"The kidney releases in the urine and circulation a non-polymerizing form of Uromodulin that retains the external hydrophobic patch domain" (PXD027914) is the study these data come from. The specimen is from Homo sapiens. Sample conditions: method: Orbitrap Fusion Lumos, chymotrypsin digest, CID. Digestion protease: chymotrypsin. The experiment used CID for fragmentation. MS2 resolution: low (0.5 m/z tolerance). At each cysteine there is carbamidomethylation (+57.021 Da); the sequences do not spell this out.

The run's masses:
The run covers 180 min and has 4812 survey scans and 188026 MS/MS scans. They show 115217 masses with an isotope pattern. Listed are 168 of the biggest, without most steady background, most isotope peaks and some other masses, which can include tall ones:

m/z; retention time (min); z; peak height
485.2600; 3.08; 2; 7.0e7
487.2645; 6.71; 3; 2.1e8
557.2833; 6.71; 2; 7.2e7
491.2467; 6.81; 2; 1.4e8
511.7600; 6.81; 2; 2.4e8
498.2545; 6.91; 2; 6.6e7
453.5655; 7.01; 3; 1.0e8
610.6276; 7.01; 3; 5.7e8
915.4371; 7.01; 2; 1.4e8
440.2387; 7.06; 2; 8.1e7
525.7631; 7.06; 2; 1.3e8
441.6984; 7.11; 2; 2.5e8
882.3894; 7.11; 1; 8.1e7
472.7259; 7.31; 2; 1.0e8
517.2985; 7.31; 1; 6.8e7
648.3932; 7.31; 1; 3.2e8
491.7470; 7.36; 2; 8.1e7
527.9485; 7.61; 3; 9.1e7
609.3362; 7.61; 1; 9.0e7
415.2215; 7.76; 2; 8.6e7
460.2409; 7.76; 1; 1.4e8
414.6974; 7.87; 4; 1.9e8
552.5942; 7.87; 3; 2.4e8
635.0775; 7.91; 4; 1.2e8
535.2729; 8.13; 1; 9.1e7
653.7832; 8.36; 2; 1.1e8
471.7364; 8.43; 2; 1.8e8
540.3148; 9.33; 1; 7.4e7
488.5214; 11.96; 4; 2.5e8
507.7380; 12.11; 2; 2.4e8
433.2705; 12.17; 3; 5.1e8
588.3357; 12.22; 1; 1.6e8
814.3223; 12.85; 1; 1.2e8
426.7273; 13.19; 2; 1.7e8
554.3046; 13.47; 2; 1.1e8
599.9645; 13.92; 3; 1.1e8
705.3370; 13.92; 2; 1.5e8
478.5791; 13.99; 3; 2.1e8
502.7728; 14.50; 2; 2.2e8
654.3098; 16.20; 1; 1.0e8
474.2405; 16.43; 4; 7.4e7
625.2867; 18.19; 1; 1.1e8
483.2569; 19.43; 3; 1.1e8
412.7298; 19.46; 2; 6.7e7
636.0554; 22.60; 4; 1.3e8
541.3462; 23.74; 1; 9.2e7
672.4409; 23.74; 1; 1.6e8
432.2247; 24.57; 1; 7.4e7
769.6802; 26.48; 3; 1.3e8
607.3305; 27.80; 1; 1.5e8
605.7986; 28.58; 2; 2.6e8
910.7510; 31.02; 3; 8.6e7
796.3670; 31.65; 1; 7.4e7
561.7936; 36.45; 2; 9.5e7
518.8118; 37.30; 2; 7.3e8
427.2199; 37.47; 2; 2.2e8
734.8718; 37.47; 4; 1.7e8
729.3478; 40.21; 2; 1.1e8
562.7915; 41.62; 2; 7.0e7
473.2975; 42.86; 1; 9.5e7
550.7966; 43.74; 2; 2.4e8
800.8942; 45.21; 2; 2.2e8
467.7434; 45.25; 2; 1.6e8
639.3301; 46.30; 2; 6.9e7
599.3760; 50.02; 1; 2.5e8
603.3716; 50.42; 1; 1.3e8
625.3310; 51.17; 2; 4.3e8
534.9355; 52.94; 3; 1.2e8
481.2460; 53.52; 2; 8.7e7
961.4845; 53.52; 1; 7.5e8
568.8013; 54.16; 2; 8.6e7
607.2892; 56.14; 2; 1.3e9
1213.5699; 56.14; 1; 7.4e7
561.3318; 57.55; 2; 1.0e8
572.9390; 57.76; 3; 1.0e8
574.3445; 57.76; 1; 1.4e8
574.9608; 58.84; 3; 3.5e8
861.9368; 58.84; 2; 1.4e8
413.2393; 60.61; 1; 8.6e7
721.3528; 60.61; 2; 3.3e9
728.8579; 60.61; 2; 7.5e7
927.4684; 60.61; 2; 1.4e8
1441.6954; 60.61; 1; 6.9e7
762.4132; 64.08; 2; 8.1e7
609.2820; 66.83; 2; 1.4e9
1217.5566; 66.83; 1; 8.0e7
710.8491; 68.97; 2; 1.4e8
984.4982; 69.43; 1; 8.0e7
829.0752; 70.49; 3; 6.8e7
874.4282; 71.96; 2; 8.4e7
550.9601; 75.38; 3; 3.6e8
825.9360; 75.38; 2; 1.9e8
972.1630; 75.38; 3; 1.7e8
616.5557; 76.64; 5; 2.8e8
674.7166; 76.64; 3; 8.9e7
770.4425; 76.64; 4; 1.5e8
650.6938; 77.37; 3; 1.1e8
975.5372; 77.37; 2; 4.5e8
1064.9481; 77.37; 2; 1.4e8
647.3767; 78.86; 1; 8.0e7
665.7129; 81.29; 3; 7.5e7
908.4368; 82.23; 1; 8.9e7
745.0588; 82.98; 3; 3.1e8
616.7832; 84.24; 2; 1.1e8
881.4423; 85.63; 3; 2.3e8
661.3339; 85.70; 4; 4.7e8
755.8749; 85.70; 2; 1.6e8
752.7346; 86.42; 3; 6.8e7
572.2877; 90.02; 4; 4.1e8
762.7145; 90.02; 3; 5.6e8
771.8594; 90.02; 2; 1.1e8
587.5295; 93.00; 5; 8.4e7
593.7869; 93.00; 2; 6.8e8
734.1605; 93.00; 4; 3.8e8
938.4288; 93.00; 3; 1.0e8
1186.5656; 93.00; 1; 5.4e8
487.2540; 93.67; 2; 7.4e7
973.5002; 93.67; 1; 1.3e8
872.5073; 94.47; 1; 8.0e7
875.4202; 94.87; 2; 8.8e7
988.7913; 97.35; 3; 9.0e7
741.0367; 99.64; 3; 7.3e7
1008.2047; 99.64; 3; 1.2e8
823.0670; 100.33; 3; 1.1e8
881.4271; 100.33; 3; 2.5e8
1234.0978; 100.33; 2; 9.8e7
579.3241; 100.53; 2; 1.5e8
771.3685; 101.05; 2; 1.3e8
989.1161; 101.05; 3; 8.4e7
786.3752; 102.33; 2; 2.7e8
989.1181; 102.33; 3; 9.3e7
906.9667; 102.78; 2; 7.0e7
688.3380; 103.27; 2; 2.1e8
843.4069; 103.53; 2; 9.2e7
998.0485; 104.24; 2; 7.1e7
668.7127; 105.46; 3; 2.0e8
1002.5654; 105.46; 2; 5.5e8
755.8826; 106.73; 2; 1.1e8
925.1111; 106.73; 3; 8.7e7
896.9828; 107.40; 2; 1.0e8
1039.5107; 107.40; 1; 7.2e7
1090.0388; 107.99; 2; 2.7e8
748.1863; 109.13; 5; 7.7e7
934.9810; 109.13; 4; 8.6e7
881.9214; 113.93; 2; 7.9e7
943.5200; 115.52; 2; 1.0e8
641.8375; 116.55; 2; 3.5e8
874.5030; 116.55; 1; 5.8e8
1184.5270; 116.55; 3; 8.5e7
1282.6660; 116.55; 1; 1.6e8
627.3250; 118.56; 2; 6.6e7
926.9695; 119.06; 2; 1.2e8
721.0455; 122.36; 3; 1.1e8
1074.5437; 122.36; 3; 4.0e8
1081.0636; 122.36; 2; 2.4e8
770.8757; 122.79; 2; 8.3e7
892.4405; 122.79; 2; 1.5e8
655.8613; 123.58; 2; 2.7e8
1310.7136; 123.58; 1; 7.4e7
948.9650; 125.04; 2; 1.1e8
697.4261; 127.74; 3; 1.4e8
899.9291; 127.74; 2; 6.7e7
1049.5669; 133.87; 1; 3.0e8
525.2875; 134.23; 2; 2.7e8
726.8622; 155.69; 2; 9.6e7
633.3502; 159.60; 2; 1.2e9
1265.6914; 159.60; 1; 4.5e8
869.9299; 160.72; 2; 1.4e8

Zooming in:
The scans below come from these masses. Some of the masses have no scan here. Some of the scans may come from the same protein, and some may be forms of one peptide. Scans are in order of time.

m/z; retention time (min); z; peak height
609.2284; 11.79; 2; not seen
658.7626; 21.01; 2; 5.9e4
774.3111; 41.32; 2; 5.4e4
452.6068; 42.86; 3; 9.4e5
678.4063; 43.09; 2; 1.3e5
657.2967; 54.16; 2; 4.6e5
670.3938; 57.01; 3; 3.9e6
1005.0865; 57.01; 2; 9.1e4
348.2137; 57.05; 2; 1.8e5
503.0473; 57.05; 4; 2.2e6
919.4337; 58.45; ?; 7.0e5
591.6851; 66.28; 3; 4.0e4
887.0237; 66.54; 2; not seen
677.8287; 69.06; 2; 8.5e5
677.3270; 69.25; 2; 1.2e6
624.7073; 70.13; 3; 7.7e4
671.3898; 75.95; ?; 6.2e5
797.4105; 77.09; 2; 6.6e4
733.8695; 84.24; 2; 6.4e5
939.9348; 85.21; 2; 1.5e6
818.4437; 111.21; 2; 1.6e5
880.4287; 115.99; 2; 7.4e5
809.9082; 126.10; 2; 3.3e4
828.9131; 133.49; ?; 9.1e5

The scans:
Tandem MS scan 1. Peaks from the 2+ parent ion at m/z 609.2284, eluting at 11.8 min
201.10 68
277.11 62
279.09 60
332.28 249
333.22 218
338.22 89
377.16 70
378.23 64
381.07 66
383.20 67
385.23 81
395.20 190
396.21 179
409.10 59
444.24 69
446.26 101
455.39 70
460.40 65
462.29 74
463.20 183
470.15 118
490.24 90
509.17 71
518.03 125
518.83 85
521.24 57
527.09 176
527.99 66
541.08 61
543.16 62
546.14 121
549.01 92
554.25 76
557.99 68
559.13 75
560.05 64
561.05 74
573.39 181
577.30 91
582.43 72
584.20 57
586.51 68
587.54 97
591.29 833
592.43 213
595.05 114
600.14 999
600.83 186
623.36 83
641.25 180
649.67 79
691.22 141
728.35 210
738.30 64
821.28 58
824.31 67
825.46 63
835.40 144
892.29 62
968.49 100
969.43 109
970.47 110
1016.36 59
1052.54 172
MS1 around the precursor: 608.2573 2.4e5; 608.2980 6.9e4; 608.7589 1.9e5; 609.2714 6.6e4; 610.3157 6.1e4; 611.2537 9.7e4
Likeliest peptide: SSGGGGSSGGGSGCF
Probability: 0.99
Source protein: Loricrin (LORICRIN, P23490)
Assignments: [(600.14, "p-H2O²⁺"), (728.35, "y8"), (641.25, "y7"), (527.09, "y5"), (1052.54, "b14"), (835.40, "b12"), (691.22, "b10"), (470.15, "y4"), (577.30, "b8"), (490.24, "b7"), (385.23, "b6-H2O"), (559.13, "b8-H2O"), (462.29, "a7"), (509.17, "y5-H2O"), (383.20, "y3"), (527.99, "y5 M+1"), (892.29, "b13"), (584.20, "y6")]

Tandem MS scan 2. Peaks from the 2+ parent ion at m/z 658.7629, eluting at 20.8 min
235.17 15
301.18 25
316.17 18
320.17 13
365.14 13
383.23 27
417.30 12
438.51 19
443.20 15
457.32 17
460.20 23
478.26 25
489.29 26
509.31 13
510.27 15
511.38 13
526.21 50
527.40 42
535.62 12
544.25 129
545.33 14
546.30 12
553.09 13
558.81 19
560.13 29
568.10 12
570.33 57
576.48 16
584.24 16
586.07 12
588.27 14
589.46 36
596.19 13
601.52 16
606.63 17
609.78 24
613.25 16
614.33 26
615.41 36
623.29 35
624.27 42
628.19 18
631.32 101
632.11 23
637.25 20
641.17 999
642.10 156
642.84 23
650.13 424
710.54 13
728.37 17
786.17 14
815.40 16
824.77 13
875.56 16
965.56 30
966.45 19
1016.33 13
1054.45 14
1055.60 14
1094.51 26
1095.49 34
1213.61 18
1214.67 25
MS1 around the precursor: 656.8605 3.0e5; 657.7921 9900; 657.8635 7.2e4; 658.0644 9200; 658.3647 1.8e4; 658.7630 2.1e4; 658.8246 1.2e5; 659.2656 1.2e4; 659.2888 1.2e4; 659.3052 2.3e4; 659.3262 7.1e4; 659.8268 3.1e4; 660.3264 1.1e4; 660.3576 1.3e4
Likeliest peptide: GGVSSGGSSGGGSGCF
Probability: 0.90
Source protein: Loricrin (LORICRIN, P23490)
Assignments: [(641.17, "y7"), (650.13, "p-H2O²⁺"), (642.10, "y7 M+1"), (624.27, "y7-NH3"), (589.46, "b8"), (623.29, "y7-H2O"), (383.23, "y3"), (301.18, "b4")]

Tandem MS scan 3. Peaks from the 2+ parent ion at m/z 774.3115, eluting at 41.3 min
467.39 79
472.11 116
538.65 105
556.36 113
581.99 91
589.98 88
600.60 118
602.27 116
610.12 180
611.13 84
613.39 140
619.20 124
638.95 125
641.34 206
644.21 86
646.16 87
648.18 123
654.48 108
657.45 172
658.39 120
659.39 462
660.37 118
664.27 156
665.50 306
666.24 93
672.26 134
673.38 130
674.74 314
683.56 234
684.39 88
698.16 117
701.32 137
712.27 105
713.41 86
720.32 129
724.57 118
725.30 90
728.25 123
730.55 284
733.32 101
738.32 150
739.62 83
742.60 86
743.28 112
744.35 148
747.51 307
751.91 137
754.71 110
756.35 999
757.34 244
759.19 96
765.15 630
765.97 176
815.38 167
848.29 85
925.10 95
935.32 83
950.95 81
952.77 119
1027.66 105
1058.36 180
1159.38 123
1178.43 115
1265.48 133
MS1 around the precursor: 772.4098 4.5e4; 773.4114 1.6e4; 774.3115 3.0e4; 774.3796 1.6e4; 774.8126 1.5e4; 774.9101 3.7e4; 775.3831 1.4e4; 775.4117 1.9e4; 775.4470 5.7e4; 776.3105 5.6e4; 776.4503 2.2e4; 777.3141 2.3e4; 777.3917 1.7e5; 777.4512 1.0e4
Likeliest peptide: N[+0.9840]SWTDQDSKDSTY
Probability: 0.98
Assignments: [(765.15, "p-H2O²⁺"), (1058.36, "y9"), (815.38, "y7"), (613.39, "y5"), (1265.48, "b11"), (1159.38, "y10"), (1178.43, "b10"), (733.32, "b6"), (848.29, "b7"), (935.32, "b8"), (467.39, "y4-H2O")]

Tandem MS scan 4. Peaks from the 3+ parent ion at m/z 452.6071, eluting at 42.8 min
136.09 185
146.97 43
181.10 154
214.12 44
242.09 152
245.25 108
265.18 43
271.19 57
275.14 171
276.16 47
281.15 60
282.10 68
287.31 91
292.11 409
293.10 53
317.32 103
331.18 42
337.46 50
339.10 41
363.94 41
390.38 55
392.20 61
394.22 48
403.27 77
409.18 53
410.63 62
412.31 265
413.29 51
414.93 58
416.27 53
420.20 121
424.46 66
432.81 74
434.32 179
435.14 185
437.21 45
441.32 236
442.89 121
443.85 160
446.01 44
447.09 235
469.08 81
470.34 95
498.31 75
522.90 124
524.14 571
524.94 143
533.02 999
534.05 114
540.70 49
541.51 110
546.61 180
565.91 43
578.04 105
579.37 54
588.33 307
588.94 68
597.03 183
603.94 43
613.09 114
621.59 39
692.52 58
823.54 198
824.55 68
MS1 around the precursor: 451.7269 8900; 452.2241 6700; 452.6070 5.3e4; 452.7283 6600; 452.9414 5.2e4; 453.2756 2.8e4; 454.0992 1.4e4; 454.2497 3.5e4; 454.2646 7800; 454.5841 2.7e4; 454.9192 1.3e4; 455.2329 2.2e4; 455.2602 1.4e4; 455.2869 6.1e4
Likeliest peptide: YQQLPGKAPKLL
Probability: 0.99
Source protein: Immunoglobulin lambda variable 1-36 (IGLV1-36, A0A0B4J1U3)
Assignments: [(533.02, "y10²⁺"), (292.11, "b2"), (412.31, "y8²⁺"), (823.54, "y8"), (136.09, "imm(Y)"), (597.03, "y11²⁺"), (275.14, "b2-NH3 or y8³⁺"), (443.85, "b8²⁺"), (420.20, "b3"), (613.09, "b11²⁺"), (541.51, "y5"), (245.25, "y2"), (470.34, "y4"), (469.08, "y9²⁺"), (824.55, "y8 M+1"), (392.20, "a3"), (271.19, "y5²⁺"), (363.94, "y7²⁺")]

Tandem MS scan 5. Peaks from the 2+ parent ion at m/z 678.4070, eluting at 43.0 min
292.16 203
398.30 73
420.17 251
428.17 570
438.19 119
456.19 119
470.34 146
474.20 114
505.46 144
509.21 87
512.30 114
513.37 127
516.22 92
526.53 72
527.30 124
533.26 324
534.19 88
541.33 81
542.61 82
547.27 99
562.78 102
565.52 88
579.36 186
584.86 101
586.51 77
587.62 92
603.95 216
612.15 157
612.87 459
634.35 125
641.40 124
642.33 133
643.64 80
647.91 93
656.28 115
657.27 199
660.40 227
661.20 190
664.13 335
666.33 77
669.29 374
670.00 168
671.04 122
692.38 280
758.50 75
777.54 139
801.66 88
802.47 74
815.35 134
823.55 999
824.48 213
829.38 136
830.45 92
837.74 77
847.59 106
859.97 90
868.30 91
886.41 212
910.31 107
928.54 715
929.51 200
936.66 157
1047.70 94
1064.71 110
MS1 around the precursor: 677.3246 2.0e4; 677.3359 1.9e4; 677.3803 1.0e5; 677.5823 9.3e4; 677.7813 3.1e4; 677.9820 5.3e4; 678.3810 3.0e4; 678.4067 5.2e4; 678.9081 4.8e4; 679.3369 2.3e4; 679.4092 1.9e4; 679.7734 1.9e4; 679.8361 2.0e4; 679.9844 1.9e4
Same neutral mass as scan 4, at another charge and at about the same time. Shared peaks include that scan's b2, b3, b11²⁺, y4, y5 and y8.
Likeliest peptide: YQQLPGKAPKLL
Probability: 0.99
Source protein: Immunoglobulin lambda variable 1-36 (IGLV1-36, A0A0B4J1U3)
Assignments: [(823.55, "y8"), (612.87, "b11²⁺"), (533.26, "b4"), (420.17, "b3"), (824.48, "y8 M+1"), (886.41, "b8"), (292.16, "b2"), (936.66, "y9"), (470.34, "y4"), (815.35, "b7"), (1064.71, "y10"), (1047.70, "y10-NH3"), (516.22, "b4-NH3"), (534.19, "b4 M+1"), (541.33, "y5")]

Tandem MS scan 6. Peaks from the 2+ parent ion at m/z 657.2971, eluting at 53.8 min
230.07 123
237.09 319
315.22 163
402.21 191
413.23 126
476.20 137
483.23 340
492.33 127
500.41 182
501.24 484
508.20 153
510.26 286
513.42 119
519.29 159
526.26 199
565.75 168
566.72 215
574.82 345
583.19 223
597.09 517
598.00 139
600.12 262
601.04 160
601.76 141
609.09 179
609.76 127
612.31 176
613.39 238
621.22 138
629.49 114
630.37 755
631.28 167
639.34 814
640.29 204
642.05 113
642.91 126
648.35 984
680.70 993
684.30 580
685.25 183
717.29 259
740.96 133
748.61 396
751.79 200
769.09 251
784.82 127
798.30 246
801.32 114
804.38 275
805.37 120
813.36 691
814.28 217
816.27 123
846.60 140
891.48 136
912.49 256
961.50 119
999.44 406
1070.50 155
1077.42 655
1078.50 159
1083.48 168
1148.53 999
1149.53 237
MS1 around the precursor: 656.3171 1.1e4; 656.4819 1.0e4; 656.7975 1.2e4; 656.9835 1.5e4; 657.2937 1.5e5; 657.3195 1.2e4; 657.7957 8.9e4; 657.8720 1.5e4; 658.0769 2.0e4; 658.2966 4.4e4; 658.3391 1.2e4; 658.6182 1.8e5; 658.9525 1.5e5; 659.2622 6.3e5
Likeliest peptide: SGVASVESSSGEAF
Probability: 0.99
Source protein: Alpha-2-HS-glycoprotein (AHSG, P12763, Bos taurus), a common contaminant
Assignments: [(1148.53, "b13"), (648.35, "p-H2O²⁺"), (630.37, "b7"), (813.36, "y8"), (1077.42, "b12"), (684.30, "y7"), (597.09, "y6"), (501.24, "b6"), (999.44, "y10"), (483.23, "b6-H2O"), (237.09, "y2"), (510.26, "y5"), (804.38, "b9"), (717.29, "b8"), (912.49, "y9"), (1149.53, "b13 M+1"), (814.28, "y8 M+1"), (402.21, "b5"), (685.25, "y7 M+1"), (612.31, "b7-H2O"), (631.28, "b7 M+1"), (315.22, "b4"), (1078.50, "b12 M+1"), (1070.50, "y11"), (598.00, "y6 M+1"), (891.48, "b10"), (805.37, "b9 M+1")]

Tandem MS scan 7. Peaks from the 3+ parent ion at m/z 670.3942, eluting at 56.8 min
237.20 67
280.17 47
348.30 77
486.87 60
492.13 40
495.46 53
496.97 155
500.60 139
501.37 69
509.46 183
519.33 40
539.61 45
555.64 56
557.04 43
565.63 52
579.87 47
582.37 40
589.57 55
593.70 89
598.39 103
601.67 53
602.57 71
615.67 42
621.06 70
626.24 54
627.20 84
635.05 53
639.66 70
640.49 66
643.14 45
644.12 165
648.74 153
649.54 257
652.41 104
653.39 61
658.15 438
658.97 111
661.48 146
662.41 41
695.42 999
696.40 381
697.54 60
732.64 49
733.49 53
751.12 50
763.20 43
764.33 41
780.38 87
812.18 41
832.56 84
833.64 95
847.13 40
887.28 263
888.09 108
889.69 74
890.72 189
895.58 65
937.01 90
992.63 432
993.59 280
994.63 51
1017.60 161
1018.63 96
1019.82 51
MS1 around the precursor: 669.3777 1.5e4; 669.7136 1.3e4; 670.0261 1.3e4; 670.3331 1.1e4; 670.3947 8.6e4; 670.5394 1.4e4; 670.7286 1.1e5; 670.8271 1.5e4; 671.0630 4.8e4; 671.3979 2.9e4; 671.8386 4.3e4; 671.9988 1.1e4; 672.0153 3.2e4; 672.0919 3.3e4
Likeliest peptide: HVGKTPIVGQPSIPGGPVRL
Probability: 0.99
Source protein: Alpha-2-HS-glycoprotein (AHSG, P12763, Bos taurus), a common contaminant
Assignments: [(695.42, "y7"), (658.15, "b13²⁺"), (992.63, "y10"), (696.40, "y7 M+1"), (993.59, "y10 M+1"), (887.28, "y18²⁺"), (509.46, "b10²⁺ or b16³⁺"), (1017.60, "b10"), (496.97, "y10²⁺"), (598.39, "y6"), (1018.63, "b10 M+1"), (937.01, "y19²⁺"), (832.56, "b8"), (889.69, "b9"), (237.20, "b2"), (895.58, "y9"), (589.57, "y12²⁺"), (733.49, "b7"), (812.18, "b17²⁺")]

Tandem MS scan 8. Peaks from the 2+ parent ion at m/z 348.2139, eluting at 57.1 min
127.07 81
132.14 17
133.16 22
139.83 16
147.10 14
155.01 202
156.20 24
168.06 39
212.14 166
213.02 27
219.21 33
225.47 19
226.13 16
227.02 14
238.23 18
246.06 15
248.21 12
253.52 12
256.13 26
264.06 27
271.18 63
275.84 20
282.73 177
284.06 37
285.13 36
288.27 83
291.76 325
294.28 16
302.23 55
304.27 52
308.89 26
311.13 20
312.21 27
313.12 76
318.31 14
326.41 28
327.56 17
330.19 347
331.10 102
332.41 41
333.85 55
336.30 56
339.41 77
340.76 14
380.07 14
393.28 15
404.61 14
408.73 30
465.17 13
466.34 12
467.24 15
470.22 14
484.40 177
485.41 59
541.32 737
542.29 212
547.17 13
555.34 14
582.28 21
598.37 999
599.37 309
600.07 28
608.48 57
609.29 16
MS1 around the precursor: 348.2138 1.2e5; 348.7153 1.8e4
Likeliest peptide: PGGPVRL
Probability: 0.99
Source protein: Alpha-2-HS-glycoprotein (AHSG, P12763, Bos taurus), a common contaminant
Assignments: [(598.37, "y6"), (541.32, "y5"), (599.37, "y6 M+1"), (542.29, "y5 M+1"), (155.01, "b2"), (484.40, "y4"), (282.73, "b6²⁺"), (212.14, "b3"), (288.27, "y2"), (127.07, "a2"), (485.41, "y4 M+1")]

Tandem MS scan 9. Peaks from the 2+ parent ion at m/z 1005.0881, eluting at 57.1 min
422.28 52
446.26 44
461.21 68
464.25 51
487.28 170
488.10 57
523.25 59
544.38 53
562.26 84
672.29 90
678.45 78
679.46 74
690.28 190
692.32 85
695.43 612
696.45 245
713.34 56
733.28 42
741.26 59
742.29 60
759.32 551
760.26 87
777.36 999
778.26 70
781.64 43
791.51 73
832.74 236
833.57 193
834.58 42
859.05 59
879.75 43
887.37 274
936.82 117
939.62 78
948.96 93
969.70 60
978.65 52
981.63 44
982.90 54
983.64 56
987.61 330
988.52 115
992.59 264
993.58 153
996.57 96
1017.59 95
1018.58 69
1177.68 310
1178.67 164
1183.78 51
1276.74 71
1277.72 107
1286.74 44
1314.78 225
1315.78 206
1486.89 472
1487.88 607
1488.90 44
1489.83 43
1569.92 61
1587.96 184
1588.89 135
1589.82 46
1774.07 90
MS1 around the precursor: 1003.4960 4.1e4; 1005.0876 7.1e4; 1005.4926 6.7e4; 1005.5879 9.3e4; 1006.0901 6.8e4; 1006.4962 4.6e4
Same neutral mass as scan 7, in a different charge state and at about the same time. Shared peaks include scan 7's b10, y7, y10, y18²⁺ and y19²⁺.
Likeliest peptide: HVGKTPIVGQPSIPGGPVRL
Probability: 0.90
Source protein: Alpha-2-HS-glycoprotein (AHSG, P12763, Bos taurus), a common contaminant
Assignments: [(695.43, "y7"), (1486.89, "y15"), (1177.68, "y12"), (887.37, "y18²⁺"), (992.59, "y10"), (696.45, "y7 M+1"), (1314.78, "b13"), (1315.78, "b13 M+1"), (1587.96, "y16"), (1178.67, "y12 M+1"), (993.58, "y10 M+1"), (1588.89, "y16 M+1"), (936.82, "y19²⁺"), (1017.59, "b10"), (939.62, "b19²⁺"), (678.45, "y7-NH3"), (791.51, "y8-NH3"), (1276.74, "y13"), (1018.58, "b10 M+1"), (1569.92, "y16-H2O"), (422.28, "b4"), (1183.78, "b12-H2O"), (1286.74, "a13")]

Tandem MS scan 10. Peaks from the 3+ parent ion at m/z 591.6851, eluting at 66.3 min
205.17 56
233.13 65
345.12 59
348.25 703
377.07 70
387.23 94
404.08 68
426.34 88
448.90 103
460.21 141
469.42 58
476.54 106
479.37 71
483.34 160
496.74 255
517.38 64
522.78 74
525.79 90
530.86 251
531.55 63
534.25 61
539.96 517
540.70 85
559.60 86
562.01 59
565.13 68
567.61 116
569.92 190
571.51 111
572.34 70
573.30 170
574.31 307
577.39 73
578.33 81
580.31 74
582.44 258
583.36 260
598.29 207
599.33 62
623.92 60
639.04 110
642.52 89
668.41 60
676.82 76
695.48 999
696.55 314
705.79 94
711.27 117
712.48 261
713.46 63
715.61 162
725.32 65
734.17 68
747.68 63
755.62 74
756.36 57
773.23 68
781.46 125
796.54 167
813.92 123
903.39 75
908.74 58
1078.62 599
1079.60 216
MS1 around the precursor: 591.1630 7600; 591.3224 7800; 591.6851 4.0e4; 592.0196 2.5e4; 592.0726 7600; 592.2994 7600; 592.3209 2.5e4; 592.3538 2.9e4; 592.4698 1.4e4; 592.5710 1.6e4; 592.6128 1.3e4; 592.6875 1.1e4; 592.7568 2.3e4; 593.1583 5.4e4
Against scan 7, this peptide measures about 236.13 Da lighter. The peaks in common include scan 7's y6 and y10²⁺. Shifted by that mass, divided by the ion's charge: scan 7's b10 to 781.46 (b8 here), b13²⁺ to 539.96 (b11²⁺ here).
Likeliest peptide: GKTPIVGQPSIPGGPVRL
Probability: 0.90
Source protein: Alpha-2-HS-glycoprotein (AHSG, P12763, Bos taurus), a common contaminant
Assignments: [(695.48, "y7 or y14²⁺"), (348.25, "y7²⁺"), (1078.62, "b11"), (539.96, "b11²⁺"), (496.74, "y10²⁺"), (530.86, "b11-H2O²⁺"), (1079.60, "b11 M+1"), (598.29, "y6"), (483.34, "b10²⁺"), (781.46, "b8"), (639.04, "y13²⁺"), (387.23, "y3"), (578.33, "b6-H2O"), (479.37, "b5-H2O"), (599.33, "y6 M+1")]

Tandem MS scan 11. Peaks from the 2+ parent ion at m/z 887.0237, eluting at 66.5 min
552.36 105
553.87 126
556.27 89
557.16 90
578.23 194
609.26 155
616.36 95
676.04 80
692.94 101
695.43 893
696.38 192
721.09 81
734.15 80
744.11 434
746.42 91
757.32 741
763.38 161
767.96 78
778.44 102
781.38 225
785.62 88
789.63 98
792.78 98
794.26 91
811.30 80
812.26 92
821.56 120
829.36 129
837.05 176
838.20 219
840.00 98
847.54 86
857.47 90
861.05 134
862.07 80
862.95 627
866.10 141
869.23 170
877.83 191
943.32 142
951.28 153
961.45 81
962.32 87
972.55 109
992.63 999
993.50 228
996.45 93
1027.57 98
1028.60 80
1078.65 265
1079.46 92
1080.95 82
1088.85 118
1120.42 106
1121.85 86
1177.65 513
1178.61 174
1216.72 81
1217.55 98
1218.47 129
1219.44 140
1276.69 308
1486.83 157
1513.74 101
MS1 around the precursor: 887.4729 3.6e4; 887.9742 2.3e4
Against scan 7, this peptide measures about 236.13 Da lighter. The peaks in common include scan 7's y7 and y10. Moved by the same mass: that scan's b10 to 781.38 (b8 here).
Likeliest peptide: GKTPIVGQPSIPGGPVRL
Probability: 0.99
Source protein: Alpha-2-HS-glycoprotein (AHSG, P12763, Bos taurus), a common contaminant
Assignments: [(992.63, "y10"), (695.43, "y7"), (1177.65, "y12"), (744.11, "y15²⁺"), (1276.69, "y13"), (1078.65, "b11"), (993.50, "y10 M+1"), (781.38, "b8"), (696.38, "y7 M+1"), (1178.61, "y12 M+1"), (763.38, "b8-H2O"), (1486.83, "y15"), (1079.46, "b11 M+1")]

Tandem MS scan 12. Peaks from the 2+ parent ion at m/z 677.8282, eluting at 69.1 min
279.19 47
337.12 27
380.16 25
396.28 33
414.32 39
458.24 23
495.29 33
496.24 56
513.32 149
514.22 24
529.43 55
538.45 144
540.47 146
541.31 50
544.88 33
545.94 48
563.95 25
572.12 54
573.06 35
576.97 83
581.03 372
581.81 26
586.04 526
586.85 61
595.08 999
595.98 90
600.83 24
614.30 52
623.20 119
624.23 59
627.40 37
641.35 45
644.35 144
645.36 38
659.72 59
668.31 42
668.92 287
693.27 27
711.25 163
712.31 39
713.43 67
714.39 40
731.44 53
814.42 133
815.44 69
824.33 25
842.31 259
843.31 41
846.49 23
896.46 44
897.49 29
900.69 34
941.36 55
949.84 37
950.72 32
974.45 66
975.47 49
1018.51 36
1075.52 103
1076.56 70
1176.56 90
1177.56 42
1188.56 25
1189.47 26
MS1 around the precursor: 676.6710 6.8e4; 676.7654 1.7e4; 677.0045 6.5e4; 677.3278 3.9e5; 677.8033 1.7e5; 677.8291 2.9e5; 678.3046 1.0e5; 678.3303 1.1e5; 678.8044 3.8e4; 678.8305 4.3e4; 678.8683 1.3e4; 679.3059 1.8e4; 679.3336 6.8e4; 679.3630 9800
Likeliest peptide: GGEDVRVTCTLF isolated at M+1
Probability: 0.99
Source protein: Alpha-2-HS-glycoprotein (AHSG, P12763, Bos taurus), a common contaminant
Assignments: [(595.08, "b11²⁺"), (586.04, "b11-H2O²⁺"), (540.47, "y4"), (538.45, "b10²⁺"), (814.42, "b8"), (1075.52, "b10"), (1076.56, "b10 M+1"), (815.44, "b8 M+1"), (713.43, "b7"), (974.45, "b9"), (614.30, "b6"), (541.31, "y4 M+1"), (975.47, "b9 M+1"), (279.19, "y2"), (641.35, "y5"), (896.46, "y7"), (668.31, "p-H2O²⁺"), (714.39, "b7 M+1"), (897.49, "y7 M+1"), (1188.56, "b11"), (380.16, "y3"), (458.24, "b5")]

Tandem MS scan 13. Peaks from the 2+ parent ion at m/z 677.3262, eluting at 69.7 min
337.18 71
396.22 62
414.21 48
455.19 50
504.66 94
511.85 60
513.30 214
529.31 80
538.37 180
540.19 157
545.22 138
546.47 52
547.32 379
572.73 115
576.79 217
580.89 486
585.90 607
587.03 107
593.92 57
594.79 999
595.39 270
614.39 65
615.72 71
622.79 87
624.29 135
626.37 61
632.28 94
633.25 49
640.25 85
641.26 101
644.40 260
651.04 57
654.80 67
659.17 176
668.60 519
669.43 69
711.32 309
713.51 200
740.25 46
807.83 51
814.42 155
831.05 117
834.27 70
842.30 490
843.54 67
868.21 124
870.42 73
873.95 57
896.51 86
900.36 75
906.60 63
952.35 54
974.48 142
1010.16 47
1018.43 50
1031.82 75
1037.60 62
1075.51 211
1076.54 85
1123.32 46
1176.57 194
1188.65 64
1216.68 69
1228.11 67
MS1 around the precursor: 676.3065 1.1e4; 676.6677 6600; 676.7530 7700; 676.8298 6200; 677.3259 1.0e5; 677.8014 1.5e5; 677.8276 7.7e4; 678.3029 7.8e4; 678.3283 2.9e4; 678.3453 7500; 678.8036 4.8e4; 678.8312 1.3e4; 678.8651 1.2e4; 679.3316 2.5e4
Likeliest peptide: GGEDVRVTCTLF
Probability: 0.98
Source protein: Alpha-2-HS-glycoprotein (AHSG, P12763, Bos taurus), a common contaminant
Assignments: [(594.79, "b11²⁺"), (668.60, "p-H2O²⁺"), (1075.51, "b10"), (713.51, "b7"), (538.37, "b10²⁺"), (540.19, "y4"), (814.42, "b8"), (974.48, "b9"), (624.29, "y5-NH3"), (641.26, "y5"), (896.51, "y7"), (1076.54, "b10 M+1"), (614.39, "b6"), (1188.65, "b11")]

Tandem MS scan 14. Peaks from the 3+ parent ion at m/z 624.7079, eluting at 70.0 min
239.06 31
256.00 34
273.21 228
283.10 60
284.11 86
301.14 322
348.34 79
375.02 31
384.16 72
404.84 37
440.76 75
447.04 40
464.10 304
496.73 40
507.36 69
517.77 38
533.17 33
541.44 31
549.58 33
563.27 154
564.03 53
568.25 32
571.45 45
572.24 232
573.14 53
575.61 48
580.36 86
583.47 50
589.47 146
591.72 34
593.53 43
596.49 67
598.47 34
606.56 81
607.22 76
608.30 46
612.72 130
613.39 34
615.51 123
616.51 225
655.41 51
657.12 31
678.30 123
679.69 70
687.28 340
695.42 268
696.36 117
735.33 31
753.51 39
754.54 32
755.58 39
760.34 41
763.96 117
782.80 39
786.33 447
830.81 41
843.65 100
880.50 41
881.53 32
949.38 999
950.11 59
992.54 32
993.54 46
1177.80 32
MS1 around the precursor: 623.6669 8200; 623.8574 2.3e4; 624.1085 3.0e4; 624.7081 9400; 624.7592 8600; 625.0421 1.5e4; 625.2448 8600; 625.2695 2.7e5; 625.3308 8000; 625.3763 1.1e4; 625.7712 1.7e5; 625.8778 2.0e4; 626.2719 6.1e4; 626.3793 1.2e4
Relative to scan 10, this peptide measures about 99.07 Da heavier. Recurring here: scan 10's y6 and y10²⁺. Moved by the same mass: scan 10's b8 to 880.50 (b9 here).
Likeliest peptide: VGKTPIVGQPSIPGGPVRL
Probability: 0.90
Source protein: Alpha-2-HS-glycoprotein (AHSG, P12763, Bos taurus), a common contaminant
Assignments: [(589.47, "y12²⁺ or b12²⁺"), (678.30, "y7-NH3 or b7-NH3"), (440.76, "b9²⁺"), (596.49, "b6"), (880.50, "b9"), (496.73, "y10²⁺"), (598.47, "y6"), (992.54, "y10"), (541.44, "y5")]

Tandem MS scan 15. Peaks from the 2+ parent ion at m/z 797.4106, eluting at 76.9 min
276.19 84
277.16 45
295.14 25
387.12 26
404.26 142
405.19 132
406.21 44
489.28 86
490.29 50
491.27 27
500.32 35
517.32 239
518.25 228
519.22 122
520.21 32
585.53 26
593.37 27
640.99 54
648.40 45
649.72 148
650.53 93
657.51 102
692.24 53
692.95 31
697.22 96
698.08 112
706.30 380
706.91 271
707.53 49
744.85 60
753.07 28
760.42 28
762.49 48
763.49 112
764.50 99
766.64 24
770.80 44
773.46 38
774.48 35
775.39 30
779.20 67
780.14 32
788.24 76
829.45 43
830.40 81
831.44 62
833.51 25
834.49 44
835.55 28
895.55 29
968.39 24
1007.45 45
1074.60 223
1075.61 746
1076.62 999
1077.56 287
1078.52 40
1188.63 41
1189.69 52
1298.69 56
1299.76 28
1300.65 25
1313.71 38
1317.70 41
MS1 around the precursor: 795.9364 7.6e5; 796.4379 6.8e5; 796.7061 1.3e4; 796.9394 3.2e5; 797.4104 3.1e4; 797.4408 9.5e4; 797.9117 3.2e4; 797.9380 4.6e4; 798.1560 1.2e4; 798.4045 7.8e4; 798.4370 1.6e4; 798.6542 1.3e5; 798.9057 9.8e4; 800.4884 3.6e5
Likeliest peptide: not identified

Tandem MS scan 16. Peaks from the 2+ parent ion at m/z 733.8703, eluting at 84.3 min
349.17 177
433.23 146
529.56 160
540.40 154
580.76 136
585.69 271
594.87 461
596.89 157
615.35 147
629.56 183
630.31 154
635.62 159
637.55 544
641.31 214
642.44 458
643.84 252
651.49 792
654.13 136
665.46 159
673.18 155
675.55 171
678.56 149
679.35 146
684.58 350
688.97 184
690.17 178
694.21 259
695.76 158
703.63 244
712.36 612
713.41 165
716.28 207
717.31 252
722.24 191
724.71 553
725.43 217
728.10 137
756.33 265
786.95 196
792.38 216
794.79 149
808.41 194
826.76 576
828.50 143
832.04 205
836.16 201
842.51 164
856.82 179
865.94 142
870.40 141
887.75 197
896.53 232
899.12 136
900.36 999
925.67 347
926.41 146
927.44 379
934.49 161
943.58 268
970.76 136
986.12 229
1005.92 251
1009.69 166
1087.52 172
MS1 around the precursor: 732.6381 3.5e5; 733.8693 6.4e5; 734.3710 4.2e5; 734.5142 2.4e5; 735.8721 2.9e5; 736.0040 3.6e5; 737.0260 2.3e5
Compared with scan 13, the neutral mass is about 113.09 Da heavier. Shared peaks include that scan's y4, y5 and y7. Moved by the same mass, divided by the ion's charge: that scan's b8 to 927.44 (b9 here), b9 to 1087.52 (b10 here), b10²⁺ to 594.87 (b11²⁺ here), b11²⁺ to 651.49 (b12²⁺ here).
Likeliest peptide: LGGEDVRVTCTLF
Probability: 0.98
Source protein: Alpha-2-HS-glycoprotein (AHSG, P12763, Bos taurus), a common contaminant
Assignments: [(651.49, "b12²⁺"), (724.71, "p-H2O²⁺"), (594.87, "b11²⁺"), (927.44, "b9"), (896.53, "y7"), (641.31, "y5"), (808.41, "b8-H2O"), (1087.52, "b10"), (540.40, "y4")]

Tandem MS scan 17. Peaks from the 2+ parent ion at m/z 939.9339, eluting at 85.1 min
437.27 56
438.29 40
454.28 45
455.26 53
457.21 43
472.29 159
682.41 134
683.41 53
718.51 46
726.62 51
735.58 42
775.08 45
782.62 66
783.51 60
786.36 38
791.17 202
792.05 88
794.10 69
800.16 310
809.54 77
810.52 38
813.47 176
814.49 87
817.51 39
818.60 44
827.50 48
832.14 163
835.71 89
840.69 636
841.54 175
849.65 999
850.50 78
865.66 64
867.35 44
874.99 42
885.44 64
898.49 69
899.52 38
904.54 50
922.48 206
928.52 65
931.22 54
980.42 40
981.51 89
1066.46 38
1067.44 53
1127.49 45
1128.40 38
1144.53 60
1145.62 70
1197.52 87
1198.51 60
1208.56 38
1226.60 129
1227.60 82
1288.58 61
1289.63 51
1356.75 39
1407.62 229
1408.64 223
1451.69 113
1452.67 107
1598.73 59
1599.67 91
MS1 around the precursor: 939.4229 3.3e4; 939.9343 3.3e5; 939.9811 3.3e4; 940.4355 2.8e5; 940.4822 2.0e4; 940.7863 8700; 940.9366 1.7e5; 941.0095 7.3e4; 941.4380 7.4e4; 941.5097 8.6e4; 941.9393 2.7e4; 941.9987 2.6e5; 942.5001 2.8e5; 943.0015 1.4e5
Likeliest peptide: KNTQPIMN[+0.9840]TN[+0.9840]GSYFVY
Probability: 0.98
Assignments: [(849.65, "b15²⁺"), (840.69, "b15-H2O²⁺"), (800.16, "b14²⁺"), (1407.62, "y12"), (1408.64, "y12 M+1"), (813.47, "b7"), (472.29, "b4"), (682.41, "b6"), (1451.69, "b13"), (1452.67, "b13 M+1"), (1197.52, "y10"), (814.49, "b7 M+1"), (928.52, "b8"), (1288.58, "b12"), (1144.53, "b10"), (1198.51, "y10 M+1"), (1598.73, "b14"), (455.26, "b4-NH3"), (683.41, "b6 M+1"), (1289.63, "b12 M+1"), (1127.49, "b10-NH3"), (454.28, "b4-H2O"), (1066.46, "y9"), (1128.40, "b10-NH3 M+1")]

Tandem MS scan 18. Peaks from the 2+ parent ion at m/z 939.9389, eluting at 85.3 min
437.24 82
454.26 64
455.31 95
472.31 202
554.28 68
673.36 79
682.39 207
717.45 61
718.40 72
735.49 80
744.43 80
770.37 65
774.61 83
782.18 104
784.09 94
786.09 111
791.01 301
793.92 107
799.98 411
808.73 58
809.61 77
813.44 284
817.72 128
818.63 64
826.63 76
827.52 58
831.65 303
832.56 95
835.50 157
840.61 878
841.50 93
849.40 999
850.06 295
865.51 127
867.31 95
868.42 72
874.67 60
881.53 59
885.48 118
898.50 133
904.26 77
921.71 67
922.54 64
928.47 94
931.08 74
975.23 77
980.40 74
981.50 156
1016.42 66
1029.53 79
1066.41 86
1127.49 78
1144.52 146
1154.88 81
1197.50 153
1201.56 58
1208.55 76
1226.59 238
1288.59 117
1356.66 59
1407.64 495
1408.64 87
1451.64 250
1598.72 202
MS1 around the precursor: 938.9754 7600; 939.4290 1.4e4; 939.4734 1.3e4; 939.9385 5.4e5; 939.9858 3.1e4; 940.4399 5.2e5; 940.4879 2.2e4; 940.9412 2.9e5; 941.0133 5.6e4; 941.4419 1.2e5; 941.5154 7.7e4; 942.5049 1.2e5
The same precursor as scan 17 and at about the same time. The peaks in common include scan 17's b12, b13, b14, b14²⁺, b15²⁺, y9, y10 and y12.
Likeliest peptide: KNTQPIMN[+0.9840]TN[+0.9840]GSYFVY
Probability: 0.90
Assignments: [(849.40, "b15²⁺"), (840.61, "b15-H2O²⁺"), (1407.64, "y12"), (799.98, "b14²⁺"), (791.01, "b14-H2O²⁺"), (813.44, "b7"), (1451.64, "b13"), (682.39, "b6"), (472.31, "b4"), (1598.72, "b14"), (1197.50, "y10"), (1144.52, "b10"), (1288.59, "b12"), (455.31, "b4-NH3"), (928.47, "b8"), (1408.64, "y12 M+1"), (1066.41, "y9"), (735.49, "y6"), (1029.53, "b9"), (1127.49, "b10-NH3"), (931.08, "p-H2O²⁺"), (454.26, "b4-H2O"), (1201.56, "b11")]

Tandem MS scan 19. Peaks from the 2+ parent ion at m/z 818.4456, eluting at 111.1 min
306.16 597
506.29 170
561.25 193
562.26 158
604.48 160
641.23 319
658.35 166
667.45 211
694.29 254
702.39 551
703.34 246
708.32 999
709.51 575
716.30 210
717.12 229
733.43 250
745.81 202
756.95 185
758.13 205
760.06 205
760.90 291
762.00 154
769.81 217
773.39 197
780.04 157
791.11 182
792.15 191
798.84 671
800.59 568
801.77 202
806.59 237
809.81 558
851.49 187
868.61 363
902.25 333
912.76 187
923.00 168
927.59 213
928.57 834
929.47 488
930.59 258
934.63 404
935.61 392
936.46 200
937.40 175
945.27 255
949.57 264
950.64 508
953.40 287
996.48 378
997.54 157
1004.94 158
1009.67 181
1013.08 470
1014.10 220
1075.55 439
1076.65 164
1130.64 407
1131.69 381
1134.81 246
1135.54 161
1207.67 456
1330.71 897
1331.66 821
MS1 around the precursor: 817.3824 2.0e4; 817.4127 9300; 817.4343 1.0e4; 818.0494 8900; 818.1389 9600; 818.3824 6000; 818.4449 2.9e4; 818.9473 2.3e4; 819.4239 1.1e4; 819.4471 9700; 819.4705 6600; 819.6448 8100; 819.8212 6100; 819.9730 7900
Likeliest peptide: LVKGYFPEPVTVTW
Probability: 0.99
Assignments: [(708.32, "b6"), (1330.71, "b12"), (928.57, "y8"), (1331.66, "b12 M+1"), (306.16, "y2"), (709.51, "b6 M+1"), (809.81, "p-H2O²⁺"), (702.39, "y6"), (929.47, "y8 M+1"), (1075.55, "y9"), (1130.64, "b10"), (934.63, "b8"), (703.34, "y6 M+1"), (561.25, "b5"), (506.29, "y4"), (1076.65, "y9 M+1")]

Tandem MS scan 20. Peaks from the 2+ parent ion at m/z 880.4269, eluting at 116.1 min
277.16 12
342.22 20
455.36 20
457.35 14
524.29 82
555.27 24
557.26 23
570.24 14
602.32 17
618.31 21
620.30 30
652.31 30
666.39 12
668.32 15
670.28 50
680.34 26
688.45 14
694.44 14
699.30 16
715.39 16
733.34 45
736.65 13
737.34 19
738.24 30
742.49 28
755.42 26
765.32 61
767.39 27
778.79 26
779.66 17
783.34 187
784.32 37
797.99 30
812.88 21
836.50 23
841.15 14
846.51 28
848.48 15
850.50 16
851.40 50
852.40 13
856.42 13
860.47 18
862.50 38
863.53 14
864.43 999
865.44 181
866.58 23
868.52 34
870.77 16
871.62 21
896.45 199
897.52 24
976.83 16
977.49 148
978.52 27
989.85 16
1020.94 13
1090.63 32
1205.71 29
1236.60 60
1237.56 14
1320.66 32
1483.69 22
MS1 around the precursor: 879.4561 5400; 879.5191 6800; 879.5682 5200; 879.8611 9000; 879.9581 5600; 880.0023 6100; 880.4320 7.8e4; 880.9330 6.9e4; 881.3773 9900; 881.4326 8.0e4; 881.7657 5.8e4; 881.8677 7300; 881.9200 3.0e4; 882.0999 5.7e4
Likeliest peptide: IYYDDLLPSGVSDRF
Probability: 0.90
Source protein: Immunoglobulin lambda variable 1-36 (IGLV1-36, A0A0B4J1U3)
Assignments: [(864.43, "y8"), (896.45, "b7"), (783.34, "b6"), (865.44, "y8 M+1"), (977.49, "y9"), (524.29, "y4"), (765.32, "b6-H2O"), (1236.60, "b11"), (670.28, "b5"), (733.34, "y13-H2O²⁺"), (784.32, "b6 M+1"), (868.52, "a7"), (1090.63, "y10"), (1320.66, "y12"), (652.31, "b5-H2O"), (1205.71, "y11"), (742.49, "y13²⁺"), (846.51, "y8-H2O"), (767.39, "y7"), (978.52, "y9 M+1"), (680.34, "y6"), (755.42, "a6"), (897.52, "b7 M+1"), (555.27, "b4"), (1483.69, "y13"), (871.62, "p-H2O²⁺"), (1237.56, "b11 M+1")]

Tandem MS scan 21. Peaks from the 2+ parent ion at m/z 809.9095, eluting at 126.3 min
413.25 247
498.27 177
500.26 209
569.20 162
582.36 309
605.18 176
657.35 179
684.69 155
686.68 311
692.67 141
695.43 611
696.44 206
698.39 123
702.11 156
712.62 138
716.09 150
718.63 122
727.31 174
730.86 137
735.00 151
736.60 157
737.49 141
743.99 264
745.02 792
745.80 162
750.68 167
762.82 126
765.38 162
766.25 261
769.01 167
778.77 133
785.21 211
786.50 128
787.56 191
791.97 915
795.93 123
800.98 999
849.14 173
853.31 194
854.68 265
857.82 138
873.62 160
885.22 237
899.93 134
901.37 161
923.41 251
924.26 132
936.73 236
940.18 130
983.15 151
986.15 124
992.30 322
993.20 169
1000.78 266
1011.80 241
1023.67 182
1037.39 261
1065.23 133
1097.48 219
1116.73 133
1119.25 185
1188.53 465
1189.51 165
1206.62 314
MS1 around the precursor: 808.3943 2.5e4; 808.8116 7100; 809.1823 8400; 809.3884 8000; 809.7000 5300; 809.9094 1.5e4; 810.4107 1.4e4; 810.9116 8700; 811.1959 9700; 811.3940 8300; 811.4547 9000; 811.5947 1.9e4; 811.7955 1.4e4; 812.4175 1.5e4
Likeliest peptide: unknown

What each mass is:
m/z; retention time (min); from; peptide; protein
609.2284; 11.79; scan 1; SSGGGGSSGGGSGCF; LORICRIN
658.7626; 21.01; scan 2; GGVSSGGSSGGGSGCF; LORICRIN
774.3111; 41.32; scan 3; N[+0.9840]SWTDQDSKDSTY; -
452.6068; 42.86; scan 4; YQQLPGKAPKLL; IGLV1-36
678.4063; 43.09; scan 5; YQQLPGKAPKLL; IGLV1-36
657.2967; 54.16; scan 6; SGVASVESSSGEAF; AHSG of Bos taurus, a contaminant
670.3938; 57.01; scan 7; HVGKTPIVGQPSIPGGPVRL; AHSG of Bos taurus, a contaminant
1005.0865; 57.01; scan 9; HVGKTPIVGQPSIPGGPVRL; AHSG of Bos taurus, a contaminant
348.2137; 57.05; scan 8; PGGPVRL; AHSG of Bos taurus, a contaminant
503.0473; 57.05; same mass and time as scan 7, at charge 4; HVGKTPIVGQPSIPGGPVRL; AHSG of Bos taurus, a contaminant
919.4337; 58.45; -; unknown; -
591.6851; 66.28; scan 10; GKTPIVGQPSIPGGPVRL; AHSG of Bos taurus, a contaminant
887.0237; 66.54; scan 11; GKTPIVGQPSIPGGPVRL; AHSG of Bos taurus, a contaminant
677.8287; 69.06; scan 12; GGEDVRVTCTLF isolated at M+1; AHSG of Bos taurus, a contaminant
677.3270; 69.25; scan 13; GGEDVRVTCTLF; AHSG of Bos taurus, a contaminant
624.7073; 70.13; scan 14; VGKTPIVGQPSIPGGPVRL; AHSG of Bos taurus, a contaminant
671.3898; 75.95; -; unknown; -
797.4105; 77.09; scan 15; unknown; -
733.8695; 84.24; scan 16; LGGEDVRVTCTLF; AHSG of Bos taurus, a contaminant
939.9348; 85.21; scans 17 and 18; KNTQPIMN[+0.9840]TN[+0.9840]GSYFVY; -
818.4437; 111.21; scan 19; LVKGYFPEPVTVTW; -
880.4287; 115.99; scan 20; IYYDDLLPSGVSDRF; IGLV1-36
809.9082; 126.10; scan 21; unknown; -
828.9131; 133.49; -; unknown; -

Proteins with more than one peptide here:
- Scans 1 and 2: 2 peptides of Loricrin (LORICRIN, P23490). These scans cover residues 115-129 and 162-177 of its 312 residues.
- Scans 4, 5 and 20: 2 peptides of Immunoglobulin lambda variable 1-36 (IGLV1-36, A0A0B4J1U3). These scans cover residues 56-82 of its 117 residues.
- Scans 6, 7, 8, 9, 10, 11, 12, 13, 14 and 16: 7 peptides of Alpha-2-HS-glycoprotein (AHSG, P12763, Bos taurus), a common contaminant. These scans cover residues 239-251 and 316-349 of its 359 residues.